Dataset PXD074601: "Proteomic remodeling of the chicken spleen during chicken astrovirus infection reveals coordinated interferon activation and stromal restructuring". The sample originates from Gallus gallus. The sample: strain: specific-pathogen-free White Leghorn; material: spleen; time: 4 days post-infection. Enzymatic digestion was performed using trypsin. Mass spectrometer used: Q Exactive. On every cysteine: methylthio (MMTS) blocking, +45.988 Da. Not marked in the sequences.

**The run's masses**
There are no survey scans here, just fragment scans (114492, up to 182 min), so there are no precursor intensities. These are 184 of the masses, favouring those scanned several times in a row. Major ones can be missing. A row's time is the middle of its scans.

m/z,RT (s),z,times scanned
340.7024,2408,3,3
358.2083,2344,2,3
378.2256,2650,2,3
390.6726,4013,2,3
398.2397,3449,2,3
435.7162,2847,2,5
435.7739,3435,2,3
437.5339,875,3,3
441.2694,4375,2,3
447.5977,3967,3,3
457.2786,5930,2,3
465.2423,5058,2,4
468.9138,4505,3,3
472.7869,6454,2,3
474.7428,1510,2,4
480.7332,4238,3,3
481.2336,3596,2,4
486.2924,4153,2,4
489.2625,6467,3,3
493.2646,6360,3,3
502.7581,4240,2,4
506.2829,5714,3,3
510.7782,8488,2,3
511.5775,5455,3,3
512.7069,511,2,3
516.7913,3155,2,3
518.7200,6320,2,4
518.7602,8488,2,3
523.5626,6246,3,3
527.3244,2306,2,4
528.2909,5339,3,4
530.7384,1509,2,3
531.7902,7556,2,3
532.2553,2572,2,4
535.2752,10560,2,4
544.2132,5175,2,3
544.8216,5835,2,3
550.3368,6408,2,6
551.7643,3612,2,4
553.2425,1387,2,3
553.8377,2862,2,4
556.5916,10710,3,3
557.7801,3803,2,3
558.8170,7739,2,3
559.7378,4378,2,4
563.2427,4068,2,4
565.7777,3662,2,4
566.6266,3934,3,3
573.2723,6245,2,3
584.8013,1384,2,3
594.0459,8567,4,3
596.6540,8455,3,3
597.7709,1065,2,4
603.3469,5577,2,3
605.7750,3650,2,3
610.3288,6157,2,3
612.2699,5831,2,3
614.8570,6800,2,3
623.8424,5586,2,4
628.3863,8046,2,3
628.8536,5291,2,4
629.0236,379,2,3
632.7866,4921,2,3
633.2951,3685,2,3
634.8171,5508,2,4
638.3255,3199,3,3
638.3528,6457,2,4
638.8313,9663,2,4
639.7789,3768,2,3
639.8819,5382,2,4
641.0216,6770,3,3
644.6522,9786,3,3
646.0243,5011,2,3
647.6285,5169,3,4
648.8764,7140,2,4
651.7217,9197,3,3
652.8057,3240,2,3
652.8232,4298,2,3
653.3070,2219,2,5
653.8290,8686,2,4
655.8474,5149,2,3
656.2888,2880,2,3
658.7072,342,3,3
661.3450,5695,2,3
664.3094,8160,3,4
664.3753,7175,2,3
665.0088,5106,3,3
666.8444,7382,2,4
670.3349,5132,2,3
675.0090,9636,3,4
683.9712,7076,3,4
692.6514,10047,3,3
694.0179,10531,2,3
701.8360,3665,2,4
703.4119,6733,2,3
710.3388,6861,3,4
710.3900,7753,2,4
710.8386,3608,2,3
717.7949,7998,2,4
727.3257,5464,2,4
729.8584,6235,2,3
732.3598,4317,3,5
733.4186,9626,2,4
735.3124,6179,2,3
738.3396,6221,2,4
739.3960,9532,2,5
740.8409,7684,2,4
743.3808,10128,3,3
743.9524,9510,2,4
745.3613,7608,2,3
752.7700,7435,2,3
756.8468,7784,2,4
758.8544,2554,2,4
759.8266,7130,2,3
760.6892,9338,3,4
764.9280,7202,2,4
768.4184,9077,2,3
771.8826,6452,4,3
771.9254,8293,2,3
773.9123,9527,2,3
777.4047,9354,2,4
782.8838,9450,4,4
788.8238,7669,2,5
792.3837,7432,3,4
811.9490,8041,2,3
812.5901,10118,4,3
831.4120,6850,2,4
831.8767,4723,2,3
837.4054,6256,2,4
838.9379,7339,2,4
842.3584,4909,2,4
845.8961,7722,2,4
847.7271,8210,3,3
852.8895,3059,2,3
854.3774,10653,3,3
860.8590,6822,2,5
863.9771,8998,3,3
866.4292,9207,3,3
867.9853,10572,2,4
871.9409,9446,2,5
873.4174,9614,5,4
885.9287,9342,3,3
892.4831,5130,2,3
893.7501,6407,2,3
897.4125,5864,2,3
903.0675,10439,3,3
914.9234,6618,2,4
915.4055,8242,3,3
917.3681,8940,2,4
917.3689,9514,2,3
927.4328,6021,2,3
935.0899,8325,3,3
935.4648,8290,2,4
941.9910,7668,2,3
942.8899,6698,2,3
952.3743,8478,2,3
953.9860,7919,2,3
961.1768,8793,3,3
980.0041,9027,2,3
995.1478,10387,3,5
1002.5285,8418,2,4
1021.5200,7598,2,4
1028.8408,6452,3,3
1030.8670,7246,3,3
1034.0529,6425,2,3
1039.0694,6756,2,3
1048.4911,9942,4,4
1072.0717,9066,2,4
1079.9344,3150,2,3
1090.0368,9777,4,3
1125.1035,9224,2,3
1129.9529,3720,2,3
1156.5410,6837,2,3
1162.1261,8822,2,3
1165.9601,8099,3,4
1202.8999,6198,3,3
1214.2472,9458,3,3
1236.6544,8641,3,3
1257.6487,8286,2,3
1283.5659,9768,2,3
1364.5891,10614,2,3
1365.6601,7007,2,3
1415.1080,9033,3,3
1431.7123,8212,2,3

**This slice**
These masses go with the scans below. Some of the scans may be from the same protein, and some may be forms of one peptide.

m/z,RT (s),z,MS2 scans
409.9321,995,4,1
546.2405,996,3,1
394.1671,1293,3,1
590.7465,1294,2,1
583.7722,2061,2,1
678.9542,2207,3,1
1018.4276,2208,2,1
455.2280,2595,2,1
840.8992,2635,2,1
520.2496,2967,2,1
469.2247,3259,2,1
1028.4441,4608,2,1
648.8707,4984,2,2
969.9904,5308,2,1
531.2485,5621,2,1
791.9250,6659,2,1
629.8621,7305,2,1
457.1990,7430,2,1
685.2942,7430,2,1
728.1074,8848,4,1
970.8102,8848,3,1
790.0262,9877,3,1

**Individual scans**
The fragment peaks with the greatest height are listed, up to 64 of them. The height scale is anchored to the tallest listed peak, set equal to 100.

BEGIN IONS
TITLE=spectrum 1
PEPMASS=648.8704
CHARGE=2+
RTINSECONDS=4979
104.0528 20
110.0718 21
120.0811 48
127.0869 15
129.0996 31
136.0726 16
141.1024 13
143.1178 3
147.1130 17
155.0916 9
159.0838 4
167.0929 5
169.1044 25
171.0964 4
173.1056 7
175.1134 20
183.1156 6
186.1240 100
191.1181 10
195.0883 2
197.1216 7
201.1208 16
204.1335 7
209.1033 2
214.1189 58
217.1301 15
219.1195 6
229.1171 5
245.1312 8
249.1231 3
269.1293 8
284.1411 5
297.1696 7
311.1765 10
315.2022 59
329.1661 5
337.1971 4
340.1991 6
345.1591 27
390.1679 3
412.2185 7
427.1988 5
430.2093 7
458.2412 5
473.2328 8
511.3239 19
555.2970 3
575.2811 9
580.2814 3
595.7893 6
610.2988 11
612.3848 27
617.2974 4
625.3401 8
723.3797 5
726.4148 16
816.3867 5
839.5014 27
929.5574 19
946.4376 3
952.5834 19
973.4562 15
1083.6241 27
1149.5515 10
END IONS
Putative peptide: NVMILTNPVPAK (prob. 99%)
Source protein: Testin (TES, Q90YH9)
Assigned peaks: 104.0528 is imm. M, 147.1130 is y1, 186.1240 is a2, 201.1208 is y2-NH3, 214.1189 is b2, 245.1312 is internal-MI, 315.2022 is y3, 345.1591 is b3, 412.2185 is internal-TNPV, 458.2412 is b4, 511.3239 is y5, 726.4148 is y7, 839.5014 is y8, 952.5834 is y9, 1083.6241 is y10

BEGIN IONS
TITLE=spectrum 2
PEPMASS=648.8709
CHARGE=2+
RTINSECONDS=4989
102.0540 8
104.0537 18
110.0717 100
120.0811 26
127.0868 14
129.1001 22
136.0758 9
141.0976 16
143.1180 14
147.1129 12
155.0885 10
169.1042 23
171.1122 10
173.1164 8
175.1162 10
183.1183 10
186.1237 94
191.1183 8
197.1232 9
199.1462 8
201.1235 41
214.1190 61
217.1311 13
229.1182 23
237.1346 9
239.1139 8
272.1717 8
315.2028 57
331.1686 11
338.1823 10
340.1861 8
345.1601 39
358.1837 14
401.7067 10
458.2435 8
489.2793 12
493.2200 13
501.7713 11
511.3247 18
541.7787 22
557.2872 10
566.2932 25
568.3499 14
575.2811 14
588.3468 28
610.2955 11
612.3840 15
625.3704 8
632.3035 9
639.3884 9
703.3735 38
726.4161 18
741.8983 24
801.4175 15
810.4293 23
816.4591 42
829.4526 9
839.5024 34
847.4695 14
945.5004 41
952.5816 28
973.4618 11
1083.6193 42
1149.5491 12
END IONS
Same precursor as scan 1 and at about the same time. Recurring here: that scan's b4, y1, y3, y5, y7, y8, y9 and y10.
Putative peptide: NVMILTNPVPAK (prob. 99%)
Source protein: Testin (TES, Q90YH9)
Assigned peaks: 104.0537 is imm. M, 147.1129 is y1, 186.1237 is a2, 201.1235 is y2-NH3, 214.1190 is b2, 315.2028 is y3, 345.1601 is b3, 458.2435 is b4, 511.3247 is y5, 625.3704 is y6, 726.4161 is y7, 839.5024 is y8, 952.5816 is y9, 1083.6193 is y10

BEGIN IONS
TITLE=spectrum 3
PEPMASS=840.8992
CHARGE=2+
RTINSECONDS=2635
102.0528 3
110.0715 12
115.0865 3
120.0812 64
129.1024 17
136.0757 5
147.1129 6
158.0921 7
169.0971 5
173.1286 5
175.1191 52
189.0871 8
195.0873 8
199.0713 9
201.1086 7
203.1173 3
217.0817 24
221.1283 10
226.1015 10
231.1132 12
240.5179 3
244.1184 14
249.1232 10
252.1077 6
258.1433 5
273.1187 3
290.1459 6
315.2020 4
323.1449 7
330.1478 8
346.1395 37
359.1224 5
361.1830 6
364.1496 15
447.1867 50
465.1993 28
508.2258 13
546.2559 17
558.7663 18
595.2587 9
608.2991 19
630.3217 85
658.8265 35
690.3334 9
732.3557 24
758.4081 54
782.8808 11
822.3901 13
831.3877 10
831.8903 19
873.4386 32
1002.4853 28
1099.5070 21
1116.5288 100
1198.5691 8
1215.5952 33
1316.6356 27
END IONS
Putative peptide: DTFTVNEDKPTAADR selected as M+1 (prob. 99%)
Source protein: B-cell linker protein (BLNK, Q9YGC1)
Assigned peaks: 120.0812 is imm. F, 158.0921 is y1-NH3, 175.1191 is y1, 189.0871 is a2, 199.0713 is b2-H2O, 217.0817 is b2, 221.1283 is internal-TF-CO, 231.1132 is internal-TF-H2O, 249.1232 is internal-TF, 273.1187 is y2-NH3, 290.1459 is y2, 346.1395 is b3-H2O, 359.1224 is internal-NED, 361.1830 is y3, 364.1496 is b3, 447.1867 is b4-H2O, 465.1993 is b4, 546.2559 is b5-H2O, 558.7663 is y10 2+, 608.2991 is y11 2+, 630.3217 is y6, 658.8265 is y12 2+, 732.3557 is y13 2+, 758.4081 is y7, 782.8808 is y14 2+, 831.3877 is p-H2O 2+, 831.8903 is p-NH3 2+, 873.4386 is y8, 1002.4853 is y9, 1099.5070 is y10-NH3, 1116.5288 is y10, 1198.5691 is y11-NH3, 1215.5952 is y11, 1316.6356 is y12

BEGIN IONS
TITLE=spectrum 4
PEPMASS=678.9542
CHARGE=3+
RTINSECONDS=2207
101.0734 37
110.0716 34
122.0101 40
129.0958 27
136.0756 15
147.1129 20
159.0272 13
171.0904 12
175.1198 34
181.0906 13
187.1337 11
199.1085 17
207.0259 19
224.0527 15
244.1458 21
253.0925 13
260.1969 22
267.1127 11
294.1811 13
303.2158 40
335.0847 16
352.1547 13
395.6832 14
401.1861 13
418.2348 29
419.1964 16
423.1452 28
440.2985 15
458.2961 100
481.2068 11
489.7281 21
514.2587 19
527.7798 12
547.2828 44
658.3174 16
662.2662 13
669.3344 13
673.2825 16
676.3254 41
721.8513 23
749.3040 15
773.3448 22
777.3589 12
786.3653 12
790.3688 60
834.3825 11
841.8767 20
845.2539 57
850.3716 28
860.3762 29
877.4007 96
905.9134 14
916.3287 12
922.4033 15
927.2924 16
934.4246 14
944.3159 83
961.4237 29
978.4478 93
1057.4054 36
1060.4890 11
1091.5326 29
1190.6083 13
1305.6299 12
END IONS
Putative peptide: CGQEEHDVLTSNEEDRK (prob. 99%)
Source protein: Testin (TES, Q90YH9)
Assigned peaks: 110.0716 is imm. H, 122.0101 is a1, 147.1129 is y1, 207.0259 is b2, 253.0925 is internal-HD, 303.2158 is y2, 335.0847 is b3, 395.6832 is y6 2+, 481.2068 is internal-EHDV, 489.7281 is y8 2+, 547.2828 is y4, 658.3174 is y5-H2O, 673.2825 is p-NH3 3+, 676.3254 is y5, 721.8513 is y12 2+, 773.3448 is y6-NH3, 777.3589 is y13-H2O 2+, 786.3653 is y13 2+, 790.3688 is y6, 841.8767 is y14-H2O 2+, 845.2539 is b7, 860.3762 is y7-NH3, 877.4007 is y7, 905.9134 is y15-H2O 2+, 916.3287 is a8, 927.2924 is b8-NH3, 934.4246 is y16-H2O 2+, 944.3159 is b8, 961.4237 is y8-NH3, 978.4478 is y8, 1057.4054 is b9, 1091.5326 is y9, 1190.6083 is y10, 1305.6299 is y11

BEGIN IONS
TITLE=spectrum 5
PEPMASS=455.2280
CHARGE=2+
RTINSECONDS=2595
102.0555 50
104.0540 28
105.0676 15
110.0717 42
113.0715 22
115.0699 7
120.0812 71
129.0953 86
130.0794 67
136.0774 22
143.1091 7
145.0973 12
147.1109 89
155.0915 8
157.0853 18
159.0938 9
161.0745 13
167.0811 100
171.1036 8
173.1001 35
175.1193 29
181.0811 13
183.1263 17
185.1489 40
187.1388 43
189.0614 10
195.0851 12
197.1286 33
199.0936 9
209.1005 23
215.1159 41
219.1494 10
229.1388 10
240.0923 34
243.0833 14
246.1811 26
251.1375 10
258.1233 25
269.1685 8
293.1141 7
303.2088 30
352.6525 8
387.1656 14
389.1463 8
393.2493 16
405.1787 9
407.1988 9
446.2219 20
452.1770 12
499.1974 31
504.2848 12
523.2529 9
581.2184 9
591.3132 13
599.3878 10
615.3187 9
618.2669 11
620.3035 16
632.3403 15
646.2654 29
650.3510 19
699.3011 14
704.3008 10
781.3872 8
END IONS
Putative peptide: QMEQFVK (prob. 99%)
Source protein: Testin (TES, Q90YH9)
Assigned peaks: 102.0555 is imm. E, 104.0540 is imm. M, 120.0812 is imm. F, 147.1109 is y1, 243.0833 is b2-NH3, 246.1811 is y2, 387.1656 is internal-EQF-H2O, 389.1463 is b3, 393.2493 is y3, 405.1787 is internal-EQF, 446.2219 is p-H2O 2+, 499.1974 is b4-H2O, 504.2848 is y4-NH3, 632.3403 is y5-H2O, 646.2654 is b5-H2O, 650.3510 is y5, 781.3872 is y6

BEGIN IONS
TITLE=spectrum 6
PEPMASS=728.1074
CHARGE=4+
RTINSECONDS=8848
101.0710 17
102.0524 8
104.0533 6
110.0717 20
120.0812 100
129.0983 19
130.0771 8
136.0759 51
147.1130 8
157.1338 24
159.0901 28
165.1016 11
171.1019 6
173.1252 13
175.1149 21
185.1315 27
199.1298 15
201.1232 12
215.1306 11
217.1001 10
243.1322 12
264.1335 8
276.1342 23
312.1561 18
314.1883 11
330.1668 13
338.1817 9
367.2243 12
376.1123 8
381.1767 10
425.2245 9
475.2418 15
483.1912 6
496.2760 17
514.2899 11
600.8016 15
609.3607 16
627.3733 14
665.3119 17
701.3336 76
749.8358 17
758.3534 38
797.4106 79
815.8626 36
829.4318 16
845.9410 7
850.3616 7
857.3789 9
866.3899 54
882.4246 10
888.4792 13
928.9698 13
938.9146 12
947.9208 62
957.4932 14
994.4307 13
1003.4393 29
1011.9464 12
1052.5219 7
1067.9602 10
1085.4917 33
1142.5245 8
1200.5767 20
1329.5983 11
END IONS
Putative peptide: LAIESIIFQYTDWENEQKPEHYR (prob. 99%)
Source protein: Carboxylic ester hydrolase (BCHE, A0A8V0X1T8)
Assigned peaks: 101.0710 is imm. Q, 110.0717 is imm. H, 120.0812 is imm. F, 136.0759 is imm. Y, 157.1338 is a2, 159.0901 is imm. W, 185.1315 is b2, 201.1232 is internal-SI, 243.1322 is internal-IE, 276.1342 is internal-FQ, 312.1561 is internal-IES-H2O, 330.1668 is internal-IES, 338.1817 is y2, 475.2418 is y3, 496.2760 is b5-H2O, 514.2899 is b5, 600.8016 is y9 2+, 609.3607 is b6-H2O, 627.3733 is b6, 665.3119 is y10 2+, 701.3336 is y5, 749.8358 is y11-NH3 2+, 758.3534 is y11 2+, 815.8626 is y12 2+, 829.4318 is y6, 857.3789 is y13-H2O 2+, 866.3899 is y13 2+, 938.9146 is y14-H2O 2+, 947.9208 is y14 2+, 957.4932 is y7, 1003.4393 is y15-NH3 2+, 1011.9464 is y15 2+, 1085.4917 is y16 2+, 1200.5767 is y9, 1329.5983 is y10

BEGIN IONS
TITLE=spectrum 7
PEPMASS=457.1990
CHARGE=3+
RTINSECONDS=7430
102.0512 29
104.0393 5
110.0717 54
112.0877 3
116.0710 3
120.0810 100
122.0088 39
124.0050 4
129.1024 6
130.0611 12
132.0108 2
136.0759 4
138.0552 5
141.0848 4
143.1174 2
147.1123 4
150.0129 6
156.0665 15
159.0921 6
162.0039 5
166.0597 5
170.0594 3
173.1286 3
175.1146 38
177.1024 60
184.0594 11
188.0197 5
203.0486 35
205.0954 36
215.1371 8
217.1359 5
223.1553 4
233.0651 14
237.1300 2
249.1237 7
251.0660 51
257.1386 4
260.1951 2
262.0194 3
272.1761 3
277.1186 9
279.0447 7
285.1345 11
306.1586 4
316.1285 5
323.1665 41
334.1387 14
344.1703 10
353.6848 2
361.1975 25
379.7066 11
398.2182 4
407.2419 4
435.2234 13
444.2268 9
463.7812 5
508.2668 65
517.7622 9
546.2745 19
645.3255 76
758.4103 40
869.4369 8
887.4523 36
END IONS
Putative peptide: CEGFELHFWR (prob. 99%)
Source protein: Testin (TES, Q90YH9)
Assigned peaks: 110.0717 is imm. H, 112.0877 is imm. R-NH3, 120.0810 is imm. F, 122.0088 is a1, 159.0921 is imm. W, 177.1024 is internal-GF-CO, 205.0954 is internal-GF, 249.1237 is internal-FE-CO, 257.1386 is internal-HF-CO, 277.1186 is internal-FE, 279.0447 is b2, 285.1345 is internal-HF, 316.1285 is internal-EGF-H2O, 323.1665 is y4 2+, 334.1387 is internal-EGF, 344.1703 is y2-NH3, 361.1975 is y2, 379.7066 is y5 2+, 398.2182 is internal-LHF, 435.2234 is y6-H2O 2+, 444.2268 is y6 2+, 508.2668 is y3, 517.7622 is y7 2+, 546.2745 is y8 2+, 645.3255 is y4, 758.4103 is y5, 869.4369 is y6-H2O, 887.4523 is y6

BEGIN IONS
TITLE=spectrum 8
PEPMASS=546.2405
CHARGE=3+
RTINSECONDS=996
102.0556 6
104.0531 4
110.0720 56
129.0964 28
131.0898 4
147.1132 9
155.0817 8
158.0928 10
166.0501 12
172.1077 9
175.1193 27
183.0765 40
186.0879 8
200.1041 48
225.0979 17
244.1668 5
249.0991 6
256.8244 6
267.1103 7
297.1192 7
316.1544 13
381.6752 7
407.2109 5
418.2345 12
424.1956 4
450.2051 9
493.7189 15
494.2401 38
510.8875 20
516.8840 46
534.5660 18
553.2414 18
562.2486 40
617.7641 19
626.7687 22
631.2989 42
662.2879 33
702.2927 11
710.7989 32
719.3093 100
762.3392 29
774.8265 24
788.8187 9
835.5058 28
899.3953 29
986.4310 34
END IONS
Putative peptide: AQNAEHSHMHSMTR (prob. 99%)
Source protein: B-cell linker protein (BLNK, Q9YGC1)
Assigned peaks: 102.0556 is imm. E, 104.0531 is imm. M, 110.0720 is imm. H, 158.0928 is y1-NH3, 172.1077 is a2, 175.1193 is y1, 183.0765 is b2-NH3, 186.0879 is internal-NA, 200.1041 is b2, 225.0979 is internal-HS, 249.0991 is internal-EH-H2O, 267.1103 is internal-EH, 297.1192 is b3-NH3, 316.1544 is y5 2+, 381.6752 is y6 2+, 407.2109 is y3, 450.2051 is y7 2+, 493.7189 is y8 2+, 494.2401 is y4, 553.2414 is y9-H2O 2+, 562.2486 is y9 2+, 617.7641 is y10-H2O 2+, 626.7687 is y10 2+, 631.2989 is y5, 662.2879 is y11 2+, 710.7989 is y12-NH3 2+, 719.3093 is y12 2+, 762.3392 is y6, 774.8265 is y13-NH3 2+, 899.3953 is y7, 986.4310 is y8

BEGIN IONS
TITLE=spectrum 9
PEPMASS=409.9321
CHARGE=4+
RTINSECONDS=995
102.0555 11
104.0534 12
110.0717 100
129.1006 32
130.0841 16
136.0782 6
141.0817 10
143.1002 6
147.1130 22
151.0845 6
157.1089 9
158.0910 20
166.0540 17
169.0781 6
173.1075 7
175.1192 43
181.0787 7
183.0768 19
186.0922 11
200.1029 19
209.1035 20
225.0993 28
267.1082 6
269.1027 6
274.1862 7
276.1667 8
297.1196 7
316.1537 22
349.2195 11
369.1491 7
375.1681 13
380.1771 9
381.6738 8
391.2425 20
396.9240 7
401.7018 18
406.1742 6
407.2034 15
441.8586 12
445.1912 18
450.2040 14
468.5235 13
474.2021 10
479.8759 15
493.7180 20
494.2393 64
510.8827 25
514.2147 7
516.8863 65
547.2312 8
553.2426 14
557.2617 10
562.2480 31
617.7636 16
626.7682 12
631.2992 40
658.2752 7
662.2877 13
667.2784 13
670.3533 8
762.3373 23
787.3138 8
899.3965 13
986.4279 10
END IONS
Same neutral mass as scan 8, at another charge and at about the same time. The peaks in common include scan 8's y6 2+, y7, y7 2+, y8, y8 2+, y9 2+, y10 2+ and y11 2+.
Putative peptide: AQNAEHSHMHSMTR (prob. 99%)
Source protein: B-cell linker protein (BLNK, Q9YGC1)
Assigned peaks: 102.0555 is imm. E, 104.0534 is imm. M, 110.0717 is imm. H, 157.1089 is y1-H2O, 158.0910 is y1-NH3, 175.1192 is y1, 183.0768 is b2-NH3, 200.1029 is b2, 225.0993 is internal-HS, 267.1082 is internal-EH, 276.1667 is y2, 297.1196 is b3-NH3, 316.1537 is y5 2+, 375.1681 is y9 3+, 381.6738 is y6 2+, 407.2034 is y3, 441.8586 is y11 3+, 450.2040 is y7 2+, 479.8759 is y12 3+, 493.7180 is y8 2+, 494.2393 is y4, 553.2426 is y9-H2O 2+, 562.2480 is y9 2+, 617.7636 is y10-H2O 2+, 626.7682 is y10 2+, 631.2992 is y5, 662.2877 is y11 2+, 762.3373 is y6, 899.3965 is y7, 986.4279 is y8

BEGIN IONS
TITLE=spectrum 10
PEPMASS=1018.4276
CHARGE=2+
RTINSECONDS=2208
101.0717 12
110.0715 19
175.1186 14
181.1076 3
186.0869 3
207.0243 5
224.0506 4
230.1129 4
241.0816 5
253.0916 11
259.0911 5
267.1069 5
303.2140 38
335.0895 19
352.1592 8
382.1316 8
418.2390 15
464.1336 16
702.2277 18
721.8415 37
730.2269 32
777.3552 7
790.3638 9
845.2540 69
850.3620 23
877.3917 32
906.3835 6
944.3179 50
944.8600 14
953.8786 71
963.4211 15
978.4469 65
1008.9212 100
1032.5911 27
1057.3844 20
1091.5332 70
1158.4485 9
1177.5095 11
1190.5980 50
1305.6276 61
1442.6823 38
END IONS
Putative peptide: CGQEEHDVLTSNEEDRK selected as M+1 (prob. 99%)
Source protein: Testin (TES, Q90YH9)
Assigned peaks: 101.0717 is imm. Q, 110.0715 is imm. H, 186.0869 is internal-GQ, 207.0243 is b2, 241.0816 is internal-EE-H2O, 253.0916 is internal-HD, 259.0911 is internal-EE, 267.1069 is internal-EH, 303.2140 is y2, 335.0895 is b3, 352.1592 is internal-HDV, 382.1316 is internal-EHD, 418.2390 is y3, 464.1336 is b4, 702.2277 is a6, 721.8415 is y12 2+, 730.2269 is b6, 777.3552 is y13-H2O 2+, 790.3638 is y6, 845.2540 is b7, 877.3917 is y7, 944.3179 is b8, 944.8600 is b16 2+, 978.4469 is y8, 1008.9212 is p-H2O 2+, 1091.5332 is y9, 1158.4485 is b10, 1190.5980 is y10, 1305.6276 is y11, 1442.6823 is y12

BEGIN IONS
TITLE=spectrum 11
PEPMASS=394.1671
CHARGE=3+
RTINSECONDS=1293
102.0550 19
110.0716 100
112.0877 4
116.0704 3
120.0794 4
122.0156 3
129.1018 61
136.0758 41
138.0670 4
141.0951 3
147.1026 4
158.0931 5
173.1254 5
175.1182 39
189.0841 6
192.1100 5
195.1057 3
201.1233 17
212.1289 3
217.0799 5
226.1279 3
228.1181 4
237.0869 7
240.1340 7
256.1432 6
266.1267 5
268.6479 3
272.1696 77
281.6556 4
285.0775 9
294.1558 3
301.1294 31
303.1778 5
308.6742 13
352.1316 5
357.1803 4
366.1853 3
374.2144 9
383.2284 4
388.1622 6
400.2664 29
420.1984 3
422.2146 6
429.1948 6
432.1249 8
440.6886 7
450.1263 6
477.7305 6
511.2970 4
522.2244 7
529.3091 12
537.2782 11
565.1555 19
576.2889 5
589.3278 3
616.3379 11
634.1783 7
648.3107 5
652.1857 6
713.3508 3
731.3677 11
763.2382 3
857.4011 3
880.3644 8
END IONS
Putative peptide: HYCDSEKPR (prob. 99%)
Source protein: Testin (TES, Q90YH9)
Assigned peaks: 102.0550 is imm. E, 110.0716 is imm. H, 112.0877 is imm. R-NH3, 136.0758 is imm. Y, 158.0931 is y1-NH3, 175.1182 is y1, 217.0799 is internal-SE, 272.1696 is y2, 301.1294 is b2, 308.6742 is y5 2+, 357.1803 is y6-H2O 2+, 366.1853 is y6 2+, 388.1622 is p-H2O 3+, 400.2664 is y3, 440.6886 is y7 2+, 450.1263 is b3, 511.2970 is y4-H2O, 529.3091 is y4, 565.1555 is b4, 616.3379 is y5, 634.1783 is b5-H2O, 652.1857 is b5, 713.3508 is y6-H2O, 731.3677 is y6, 880.3644 is y7

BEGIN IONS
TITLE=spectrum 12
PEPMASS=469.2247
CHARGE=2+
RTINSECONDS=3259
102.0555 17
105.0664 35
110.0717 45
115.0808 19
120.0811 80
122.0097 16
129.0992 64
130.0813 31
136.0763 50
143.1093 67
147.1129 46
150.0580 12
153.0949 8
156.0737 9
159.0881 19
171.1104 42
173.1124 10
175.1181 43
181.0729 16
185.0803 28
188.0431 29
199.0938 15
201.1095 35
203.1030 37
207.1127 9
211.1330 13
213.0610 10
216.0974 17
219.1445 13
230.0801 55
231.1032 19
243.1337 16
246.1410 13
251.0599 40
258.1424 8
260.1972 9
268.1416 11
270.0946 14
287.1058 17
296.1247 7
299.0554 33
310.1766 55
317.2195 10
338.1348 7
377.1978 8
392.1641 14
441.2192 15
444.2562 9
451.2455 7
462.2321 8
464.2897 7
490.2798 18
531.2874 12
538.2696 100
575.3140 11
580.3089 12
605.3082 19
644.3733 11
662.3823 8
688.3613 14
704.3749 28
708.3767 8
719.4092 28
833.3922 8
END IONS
Putative peptide: NDGIPMYK (prob. 99%)
Source protein: Testin (TES, Q90YH9)
Assigned peaks: 136.0763 is imm. Y, 147.1129 is y1, 230.0801 is b2, 310.1766 is y2, 392.1641 is internal-PMY, 441.2192 is y3, 538.2696 is y4, 708.3767 is y6
Probably co-isolated: TEVDIMAR/2 at m/z 467.74, with 175.1181 is y1, 377.1978 is y3, 490.2798 is y4, 605.3082 is y5, 704.3749 is y6

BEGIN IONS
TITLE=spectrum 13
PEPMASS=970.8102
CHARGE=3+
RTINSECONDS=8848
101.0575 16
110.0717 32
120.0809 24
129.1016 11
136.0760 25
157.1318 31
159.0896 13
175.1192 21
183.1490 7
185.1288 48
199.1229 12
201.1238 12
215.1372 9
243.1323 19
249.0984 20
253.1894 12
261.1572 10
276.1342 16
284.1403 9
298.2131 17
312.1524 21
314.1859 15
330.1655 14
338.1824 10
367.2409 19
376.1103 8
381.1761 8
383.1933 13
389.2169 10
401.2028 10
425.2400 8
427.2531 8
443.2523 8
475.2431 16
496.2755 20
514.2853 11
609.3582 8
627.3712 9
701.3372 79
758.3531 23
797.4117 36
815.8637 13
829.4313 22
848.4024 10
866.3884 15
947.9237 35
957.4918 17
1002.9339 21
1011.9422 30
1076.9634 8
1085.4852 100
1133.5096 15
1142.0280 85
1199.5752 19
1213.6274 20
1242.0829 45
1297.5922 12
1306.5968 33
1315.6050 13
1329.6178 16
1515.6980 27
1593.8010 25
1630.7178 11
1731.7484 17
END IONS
Putative peptide: LAIESIIFQYTDWENEQKPEHYR selected as M+1 (prob. 99%)
Source protein: Carboxylic ester hydrolase (BCHE, A0A8V0X1T8)
Assigned peaks: 110.0717 is imm. H, 120.0809 is imm. F, 136.0760 is imm. Y, 157.1318 is a2, 159.0896 is imm. W, 175.1192 is y1, 185.1288 is b2, 201.1238 is internal-SI, 215.1372 is internal-IE-CO, 243.1323 is internal-IE, 276.1342 is internal-FQ, 298.2131 is b3, 330.1655 is internal-IES, 338.1824 is y2, 389.2169 is internal-IFQ, 401.2028 is internal-AIES, 427.2531 is b4, 443.2523 is internal-IESI, 475.2431 is y3, 496.2755 is b5-H2O, 514.2853 is b5, 609.3582 is b6-H2O, 627.3712 is b6, 701.3372 is y5, 758.3531 is y11 2+, 815.8637 is y12 2+, 829.4313 is y6, 866.3884 is y13 2+, 947.9237 is y14 2+, 957.4918 is y7, 1002.9339 is y15-H2O 2+, 1011.9422 is y15 2+, 1076.9634 is y16-NH3 2+, 1085.4852 is y16 2+, 1133.5096 is y17-NH3 2+, 1142.0280 is y17 2+, 1242.0829 is y19 2+, 1297.5922 is y20-H2O 2+, 1306.5968 is y20 2+, 1329.6178 is y10, 1515.6980 is y11, 1630.7178 is y12

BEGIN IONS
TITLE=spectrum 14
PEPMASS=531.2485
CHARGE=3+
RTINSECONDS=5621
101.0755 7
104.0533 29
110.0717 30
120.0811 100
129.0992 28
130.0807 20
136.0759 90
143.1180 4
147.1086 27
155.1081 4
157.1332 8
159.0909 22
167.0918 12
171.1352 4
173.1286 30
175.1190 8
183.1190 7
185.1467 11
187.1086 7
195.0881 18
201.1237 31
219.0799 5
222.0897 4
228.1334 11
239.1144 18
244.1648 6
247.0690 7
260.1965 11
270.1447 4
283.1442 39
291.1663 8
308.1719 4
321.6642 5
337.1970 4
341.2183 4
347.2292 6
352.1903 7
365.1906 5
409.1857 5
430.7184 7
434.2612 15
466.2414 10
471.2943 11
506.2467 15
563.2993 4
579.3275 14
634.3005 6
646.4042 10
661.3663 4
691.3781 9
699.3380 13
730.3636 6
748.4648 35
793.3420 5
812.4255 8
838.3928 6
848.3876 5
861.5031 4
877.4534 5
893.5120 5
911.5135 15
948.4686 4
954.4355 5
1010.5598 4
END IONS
Putative peptide: MGLGHEQGFGAPCLK selected as M+1 (prob. 80%); else another sequence or form (prob. 20%)
Source protein: Testin (TES, Q90YH9), if the peptide is right
Assigned peaks: 104.0533 is imm. M, 110.0717 is imm. H, 120.0811 is imm. F, 228.1334 is internal-GLG, 260.1965 is y2, 308.1719 is internal-LGH, 365.1906 is internal-GLGH, 409.1857 is y3, 506.2467 is y4, 634.3005 is y6, 793.3420 is b8-NH3, 838.3928 is y8

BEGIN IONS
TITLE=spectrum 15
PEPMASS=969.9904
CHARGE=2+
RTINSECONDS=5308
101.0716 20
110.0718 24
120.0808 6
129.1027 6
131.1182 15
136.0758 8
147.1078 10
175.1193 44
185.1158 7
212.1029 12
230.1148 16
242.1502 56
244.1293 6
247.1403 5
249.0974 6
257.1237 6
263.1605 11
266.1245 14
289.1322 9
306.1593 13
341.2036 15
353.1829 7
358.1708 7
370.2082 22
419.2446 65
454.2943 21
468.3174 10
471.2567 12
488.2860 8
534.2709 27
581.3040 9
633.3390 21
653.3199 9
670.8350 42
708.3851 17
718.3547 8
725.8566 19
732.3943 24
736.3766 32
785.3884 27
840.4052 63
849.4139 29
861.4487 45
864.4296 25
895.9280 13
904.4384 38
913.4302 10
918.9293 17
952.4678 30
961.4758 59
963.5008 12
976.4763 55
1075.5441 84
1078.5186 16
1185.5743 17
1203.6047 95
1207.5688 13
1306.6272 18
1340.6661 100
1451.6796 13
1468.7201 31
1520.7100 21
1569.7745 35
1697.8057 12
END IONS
Putative peptide: LQQTQHQVDEVVDIMR (prob. 99%)
Source protein: Vesicle-associated membrane protein 3 (VAMP3, F1P4I3)
Assigned peaks: 101.0716 is imm. Q, 110.0718 is imm. H, 175.1193 is y1, 212.1029 is internal-QT-H2O, 230.1148 is internal-QT, 242.1502 is b2, 257.1237 is internal-QQ, 266.1245 is internal-QH, 289.1322 is y2-NH3, 306.1593 is y2, 353.1829 is b3-NH3, 358.1708 is internal-QQT, 370.2082 is b3, 419.2446 is y3, 471.2567 is b4, 534.2709 is y4, 581.3040 is b5-H2O, 633.3390 is y5, 670.8350 is y11 2+, 718.3547 is b6-H2O, 725.8566 is y12-H2O 2+, 736.3766 is b6, 785.3884 is y13 2+, 840.4052 is y14-H2O 2+, 849.4139 is y14 2+, 861.4487 is y7, 864.4296 is b7, 904.4384 is y15-H2O 2+, 961.4758 is p-NH3 2+, 963.5008 is b8, 976.4763 is y8, 1075.5441 is y9, 1078.5186 is b9, 1203.6047 is y10, 1207.5688 is b10, 1306.6272 is b11, 1340.6661 is y11, 1451.6796 is y12-NH3, 1468.7201 is y12, 1569.7745 is y13

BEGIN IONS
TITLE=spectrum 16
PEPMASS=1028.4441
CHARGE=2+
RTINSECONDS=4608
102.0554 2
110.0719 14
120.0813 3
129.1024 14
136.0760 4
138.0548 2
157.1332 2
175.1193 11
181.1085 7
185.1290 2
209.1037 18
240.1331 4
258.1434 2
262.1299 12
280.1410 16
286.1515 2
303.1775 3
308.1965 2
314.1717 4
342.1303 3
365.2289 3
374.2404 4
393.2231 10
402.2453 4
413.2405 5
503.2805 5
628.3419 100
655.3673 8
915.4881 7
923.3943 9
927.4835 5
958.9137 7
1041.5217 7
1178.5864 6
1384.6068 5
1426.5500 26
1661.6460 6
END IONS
Putative peptide: HAAICQGCHNAIDPEVQR selected as M+2 (prob. 99%)
Source protein: Testin (TES, Q90YH9)
Assigned peaks: 102.0554 is imm. E, 110.0719 is imm. H, 157.1332 is internal-AI-CO, 175.1193 is y1, 181.1085 is a2, 185.1290 is internal-AI, 209.1037 is b2, 262.1299 is b3-H2O, 280.1410 is b3, 286.1515 is y2-NH3, 303.1775 is y2, 342.1303 is internal-DPE, 365.2289 is a4, 393.2231 is b4, 402.2453 is y3, 628.3419 is y5, 923.3943 is y16 2+, 927.4835 is y8, 958.9137 is y17 2+, 1041.5217 is y9, 1178.5864 is y10, 1384.6068 is y12, 1426.5500 is b13, 1661.6460 is y14

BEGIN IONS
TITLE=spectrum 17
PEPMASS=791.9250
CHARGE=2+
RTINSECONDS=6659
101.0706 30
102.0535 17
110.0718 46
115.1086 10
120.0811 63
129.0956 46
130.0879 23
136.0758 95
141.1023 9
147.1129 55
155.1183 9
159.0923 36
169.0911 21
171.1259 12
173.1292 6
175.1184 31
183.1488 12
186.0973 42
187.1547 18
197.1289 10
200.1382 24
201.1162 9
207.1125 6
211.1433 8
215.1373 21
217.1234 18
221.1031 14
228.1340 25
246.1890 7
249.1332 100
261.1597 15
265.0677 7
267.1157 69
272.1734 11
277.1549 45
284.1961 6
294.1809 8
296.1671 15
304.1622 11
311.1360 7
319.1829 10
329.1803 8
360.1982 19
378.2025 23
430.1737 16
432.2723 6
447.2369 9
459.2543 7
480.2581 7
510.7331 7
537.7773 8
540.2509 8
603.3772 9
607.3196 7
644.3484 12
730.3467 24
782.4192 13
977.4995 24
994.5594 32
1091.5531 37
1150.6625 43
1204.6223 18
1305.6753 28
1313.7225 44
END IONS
Putative peptide: YLTLNTDASEILTK selected as M+1 (prob. 80%); else another sequence or form (prob. 20%)
Source protein: Carboxylic ester hydrolase (BCHE, A0A8V0X1T8), if the peptide is right
Assigned peaks: 102.0535 is imm. E, 130.0879 is y1-NH3, 136.0758 is imm. Y, 147.1129 is y1, 277.1549 is b2, 329.1803 is internal-TLN, 360.1982 is b3-H2O, 378.2025 is b3, 480.2581 is y9-H2O 2+, 537.7773 is y10-NH3 2+, 603.3772 is y5, 644.3484 is y12-H2O 2+, 782.4192 is p-H2O 2+, 977.4995 is y9, 1091.5531 is y10, 1204.6223 is y11, 1305.6753 is y12

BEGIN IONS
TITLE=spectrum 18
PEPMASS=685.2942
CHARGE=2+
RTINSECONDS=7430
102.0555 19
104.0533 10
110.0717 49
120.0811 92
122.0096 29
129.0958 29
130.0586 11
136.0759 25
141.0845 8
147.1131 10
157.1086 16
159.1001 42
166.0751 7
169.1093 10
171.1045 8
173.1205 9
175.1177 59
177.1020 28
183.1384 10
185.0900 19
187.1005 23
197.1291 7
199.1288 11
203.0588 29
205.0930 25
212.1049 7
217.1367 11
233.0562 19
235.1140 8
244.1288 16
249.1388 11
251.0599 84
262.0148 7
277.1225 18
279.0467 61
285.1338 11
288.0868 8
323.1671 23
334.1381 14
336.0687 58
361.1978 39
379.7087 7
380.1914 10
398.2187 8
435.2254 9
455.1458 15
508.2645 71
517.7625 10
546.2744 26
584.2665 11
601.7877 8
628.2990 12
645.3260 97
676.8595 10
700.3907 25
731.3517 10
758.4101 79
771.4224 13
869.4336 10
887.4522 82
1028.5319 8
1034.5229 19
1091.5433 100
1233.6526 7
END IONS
Same neutral mass as scan 7, in a different charge state and at about the same time. The peaks in common include that scan's y2, y3, y4, y5, y5 2+, y6, y7 2+ and y8 2+.
Putative peptide: CEGFELHFWR (prob. 99%)
Source protein: Testin (TES, Q90YH9)
Assigned peaks: 102.0555 is imm. E, 110.0717 is imm. H, 120.0811 is imm. F, 122.0096 is a1, 157.1086 is y1-H2O, 175.1177 is y1, 279.0467 is b2, 285.1338 is internal-HF, 334.1381 is internal-EGF, 336.0687 is b3, 361.1978 is y2, 379.7087 is y5 2+, 380.1914 is internal-ELH, 398.2187 is internal-LHF, 435.2254 is y6-H2O 2+, 508.2645 is y3, 517.7625 is y7 2+, 546.2744 is y8 2+, 601.7877 is y9-H2O 2+, 628.2990 is y4-NH3, 645.3260 is y4, 758.4101 is y5, 869.4336 is y6-H2O, 887.4522 is y6, 1034.5229 is y7, 1091.5433 is y8

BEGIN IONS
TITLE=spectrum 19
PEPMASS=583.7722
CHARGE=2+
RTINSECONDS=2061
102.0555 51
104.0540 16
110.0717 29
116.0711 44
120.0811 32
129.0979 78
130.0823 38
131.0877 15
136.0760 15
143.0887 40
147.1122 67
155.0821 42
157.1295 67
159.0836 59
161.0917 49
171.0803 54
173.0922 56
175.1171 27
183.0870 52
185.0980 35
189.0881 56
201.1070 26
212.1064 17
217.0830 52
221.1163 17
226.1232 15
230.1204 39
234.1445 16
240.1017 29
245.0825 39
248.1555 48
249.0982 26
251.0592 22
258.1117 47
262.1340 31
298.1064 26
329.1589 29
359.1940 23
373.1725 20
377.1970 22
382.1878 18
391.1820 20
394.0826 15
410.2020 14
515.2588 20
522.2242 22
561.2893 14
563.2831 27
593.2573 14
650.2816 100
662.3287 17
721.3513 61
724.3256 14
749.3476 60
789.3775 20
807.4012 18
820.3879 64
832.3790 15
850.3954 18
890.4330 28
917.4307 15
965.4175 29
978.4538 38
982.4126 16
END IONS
Putative peptide: STSAAVGAMEDK (prob. 99%)
Source protein: Testin (TES, Q90YH9)
Assigned peaks: 102.0555 is imm. E, 104.0540 is imm. M, 147.1122 is y1, 161.0917 is a2, 189.0881 is b2, 258.1117 is b3-H2O, 373.1725 is y3-H2O, 391.1820 is y3, 522.2242 is y4, 593.2573 is y5, 650.2816 is y6, 749.3476 is y7, 820.3879 is y8, 978.4538 is y10
Probably co-isolated: EADEGTWETK/2 at m/z 583.26, with 563.2831 is y4, 721.3513 is y6, 850.3954 is y7, 965.4175 is y8

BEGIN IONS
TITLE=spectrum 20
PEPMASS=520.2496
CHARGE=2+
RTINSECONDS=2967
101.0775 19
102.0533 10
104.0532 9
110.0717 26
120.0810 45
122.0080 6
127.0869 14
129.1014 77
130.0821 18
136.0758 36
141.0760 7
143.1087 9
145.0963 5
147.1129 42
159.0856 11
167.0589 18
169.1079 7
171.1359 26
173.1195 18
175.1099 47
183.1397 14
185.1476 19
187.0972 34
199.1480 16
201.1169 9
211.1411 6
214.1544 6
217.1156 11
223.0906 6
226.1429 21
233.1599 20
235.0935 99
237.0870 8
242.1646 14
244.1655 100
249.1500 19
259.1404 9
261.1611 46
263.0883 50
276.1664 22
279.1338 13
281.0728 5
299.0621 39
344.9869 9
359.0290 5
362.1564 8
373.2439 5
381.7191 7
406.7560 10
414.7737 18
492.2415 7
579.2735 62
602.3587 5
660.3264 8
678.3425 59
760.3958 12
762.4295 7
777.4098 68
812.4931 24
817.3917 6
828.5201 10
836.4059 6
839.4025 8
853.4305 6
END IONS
Putative peptide: CIVVSSETR (prob. 99%)
Source protein: Bifunctional coenzyme A synthase (A0A8V0ZIN8)
Assigned peaks: 122.0080 is a1, 235.0935 is a2, 259.1404 is y2-NH3, 263.0883 is b2, 276.1664 is y2, 362.1564 is b3, 492.2415 is y4, 579.2735 is y5, 660.3264 is y6-H2O, 678.3425 is y6, 777.4098 is y7

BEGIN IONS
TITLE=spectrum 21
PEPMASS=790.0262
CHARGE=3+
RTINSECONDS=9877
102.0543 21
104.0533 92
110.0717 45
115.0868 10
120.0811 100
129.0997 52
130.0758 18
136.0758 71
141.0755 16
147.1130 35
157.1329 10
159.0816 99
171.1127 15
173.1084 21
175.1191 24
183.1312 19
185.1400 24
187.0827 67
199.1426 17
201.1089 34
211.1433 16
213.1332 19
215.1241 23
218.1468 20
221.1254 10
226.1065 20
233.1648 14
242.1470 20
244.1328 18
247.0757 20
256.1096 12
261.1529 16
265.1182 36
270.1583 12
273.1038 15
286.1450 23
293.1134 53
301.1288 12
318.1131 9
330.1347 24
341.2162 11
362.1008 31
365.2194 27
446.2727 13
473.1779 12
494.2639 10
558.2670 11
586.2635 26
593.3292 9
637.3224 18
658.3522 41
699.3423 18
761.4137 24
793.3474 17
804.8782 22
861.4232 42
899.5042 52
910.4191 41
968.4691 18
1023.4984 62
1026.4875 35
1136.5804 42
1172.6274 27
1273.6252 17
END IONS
Putative peptide: DAMDDVIGDYHIICPAVEFAK (prob. 99%)
Source protein: Carboxylic ester hydrolase (BCHE, A0A8V0X1T8)
Assigned peaks: 102.0543 is imm. E, 104.0533 is imm. M, 110.0717 is imm. H, 120.0811 is imm. F, 136.0758 is imm. Y, 147.1130 is y1, 218.1468 is y2, 318.1131 is b3, 362.1008 is internal-MDD, 365.2194 is y3, 473.1779 is internal-GDYH, 494.2639 is y4, 593.3292 is y5, 637.3224 is y11 2+, 761.4137 is y7, 804.8782 is y14 2+, 861.4232 is y15 2+, 910.4191 is y8, 968.4691 is y17 2+, 1023.4984 is y9, 1136.5804 is y10, 1273.6252 is y11

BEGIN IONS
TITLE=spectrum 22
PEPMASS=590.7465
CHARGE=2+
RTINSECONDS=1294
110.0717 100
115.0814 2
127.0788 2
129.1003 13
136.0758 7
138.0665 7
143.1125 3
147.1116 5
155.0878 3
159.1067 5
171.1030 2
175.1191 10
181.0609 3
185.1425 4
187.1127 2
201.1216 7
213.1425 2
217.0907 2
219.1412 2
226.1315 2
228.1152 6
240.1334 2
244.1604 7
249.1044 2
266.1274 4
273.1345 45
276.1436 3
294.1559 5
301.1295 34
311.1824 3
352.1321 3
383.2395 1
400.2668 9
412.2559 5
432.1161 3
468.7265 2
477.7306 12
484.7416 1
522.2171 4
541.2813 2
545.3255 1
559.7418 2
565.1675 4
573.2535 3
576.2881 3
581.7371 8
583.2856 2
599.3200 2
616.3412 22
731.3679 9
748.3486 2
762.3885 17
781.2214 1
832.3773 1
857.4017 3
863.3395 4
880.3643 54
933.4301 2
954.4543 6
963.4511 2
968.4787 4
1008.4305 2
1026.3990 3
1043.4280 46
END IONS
The same neutral mass as scan 11, in a different charge state and at about the same time. Shared peaks include scan 11's b2, y1, y3, y5, y6 and y7.
Putative peptide: HYCDSEKPR (prob. 99%)
Source protein: Testin (TES, Q90YH9)
Assigned peaks: 110.0717 is imm. H, 136.0758 is imm. Y, 175.1191 is y1, 273.1345 is a2, 301.1295 is b2, 383.2395 is y3-NH3, 400.2668 is y3, 432.1161 is b3-H2O, 522.2171 is y8 2+, 581.7371 is p-H2O 2+, 599.3200 is y5-NH3, 616.3412 is y5, 731.3679 is y6, 781.2214 is b6, 863.3395 is y7-NH3, 880.3643 is y7, 1026.3990 is y8-NH3, 1043.4280 is y8

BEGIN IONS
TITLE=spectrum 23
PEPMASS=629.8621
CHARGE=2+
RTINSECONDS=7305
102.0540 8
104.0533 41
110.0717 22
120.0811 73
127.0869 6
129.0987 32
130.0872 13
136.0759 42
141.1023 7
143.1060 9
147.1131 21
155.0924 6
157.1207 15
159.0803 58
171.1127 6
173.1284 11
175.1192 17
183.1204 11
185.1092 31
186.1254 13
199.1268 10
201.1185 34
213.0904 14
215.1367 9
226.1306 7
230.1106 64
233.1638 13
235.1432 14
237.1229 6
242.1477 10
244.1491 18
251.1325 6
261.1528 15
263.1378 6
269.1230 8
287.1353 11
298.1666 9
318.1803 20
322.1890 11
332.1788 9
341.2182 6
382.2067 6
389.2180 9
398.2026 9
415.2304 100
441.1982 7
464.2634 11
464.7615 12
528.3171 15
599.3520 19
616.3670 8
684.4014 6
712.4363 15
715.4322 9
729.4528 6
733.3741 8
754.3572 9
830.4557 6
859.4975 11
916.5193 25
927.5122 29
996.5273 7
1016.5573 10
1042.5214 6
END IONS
Putative peptide: TGALGFLALPGNK (prob. 99%)
Source protein: Carboxylic ester hydrolase (BCHE, A0A8V0X1T8)
Assigned peaks: 120.0811 is imm. F, 130.0872 is y1-NH3, 147.1131 is y1, 230.1106 is b3, 261.1528 is y2, 269.1230 is internal-PGN, 318.1803 is y3, 382.2067 is b5-H2O, 389.2180 is internal-ALGF, 398.2026 is y4-NH3, 415.2304 is y4, 528.3171 is y5, 599.3520 is y6, 712.4363 is y7, 859.4975 is y8, 916.5193 is y9

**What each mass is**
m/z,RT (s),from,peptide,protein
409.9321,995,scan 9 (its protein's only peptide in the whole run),AQNAEHSHMHSMTR,BLNK (rests on one peptide)
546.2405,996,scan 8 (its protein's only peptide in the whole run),AQNAEHSHMHSMTR,BLNK (rests on one peptide)
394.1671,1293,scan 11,HYCDSEKPR,TES
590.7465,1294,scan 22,HYCDSEKPR,TES
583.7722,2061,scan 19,STSAAVGAMEDK,TES
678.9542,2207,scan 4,CGQEEHDVLTSNEEDRK,TES
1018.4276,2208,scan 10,CGQEEHDVLTSNEEDRK selected as M+1,TES
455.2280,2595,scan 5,QMEQFVK,TES
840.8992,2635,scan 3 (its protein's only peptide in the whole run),DTFTVNEDKPTAADR selected as M+1,BLNK (rests on one peptide)
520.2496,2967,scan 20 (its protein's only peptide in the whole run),CIVVSSETR,Bifunctional coenzyme A synthase (A0A8V0ZIN8) (rests on one peptide)
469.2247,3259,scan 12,NDGIPMYK,TES
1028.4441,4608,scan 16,HAAICQGCHNAIDPEVQR selected as M+2,TES
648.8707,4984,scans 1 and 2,NVMILTNPVPAK,TES
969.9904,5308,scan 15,LQQTQHQVDEVVDIMR,VAMP3
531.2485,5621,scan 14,MGLGHEQGFGAPCLK selected as M+1 (uncertain),"TES, if the peptide is right"
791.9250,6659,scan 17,YLTLNTDASEILTK selected as M+1 (uncertain),"BCHE, if the peptide is right"
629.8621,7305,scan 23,TGALGFLALPGNK,BCHE
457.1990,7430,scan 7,CEGFELHFWR,TES
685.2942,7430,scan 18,CEGFELHFWR,TES
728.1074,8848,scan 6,LAIESIIFQYTDWENEQKPEHYR,BCHE
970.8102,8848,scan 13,LAIESIIFQYTDWENEQKPEHYR selected as M+1,BCHE
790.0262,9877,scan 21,DAMDDVIGDYHIICPAVEFAK,BCHE

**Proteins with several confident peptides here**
- Scans 1, 2, 4, 5, 7, 10, 11, 12, 16, 18, 19 and 22: 8 peptides of Testin (TES, Q90YH9). These scans cover residues 29-38, 46-62, 81-88, 90-101, 174-180, 214-225, 292-300 and 357-374 of its 422 residues. Scan 14 may belong here too.
- Scans 3, 8 and 9: 2 peptides of B-cell linker protein (BLNK, Q9YGC1). These scans cover residues 275-288 and 363-377 of its 552 residues.
- Scans 6, 13, 21 and 23: 3 peptides of Carboxylic ester hydrolase (BCHE, A0A8V0X1T8). These scans cover residues 244-256 and 460-503 of its 671 residues. Scan 17 may belong here too.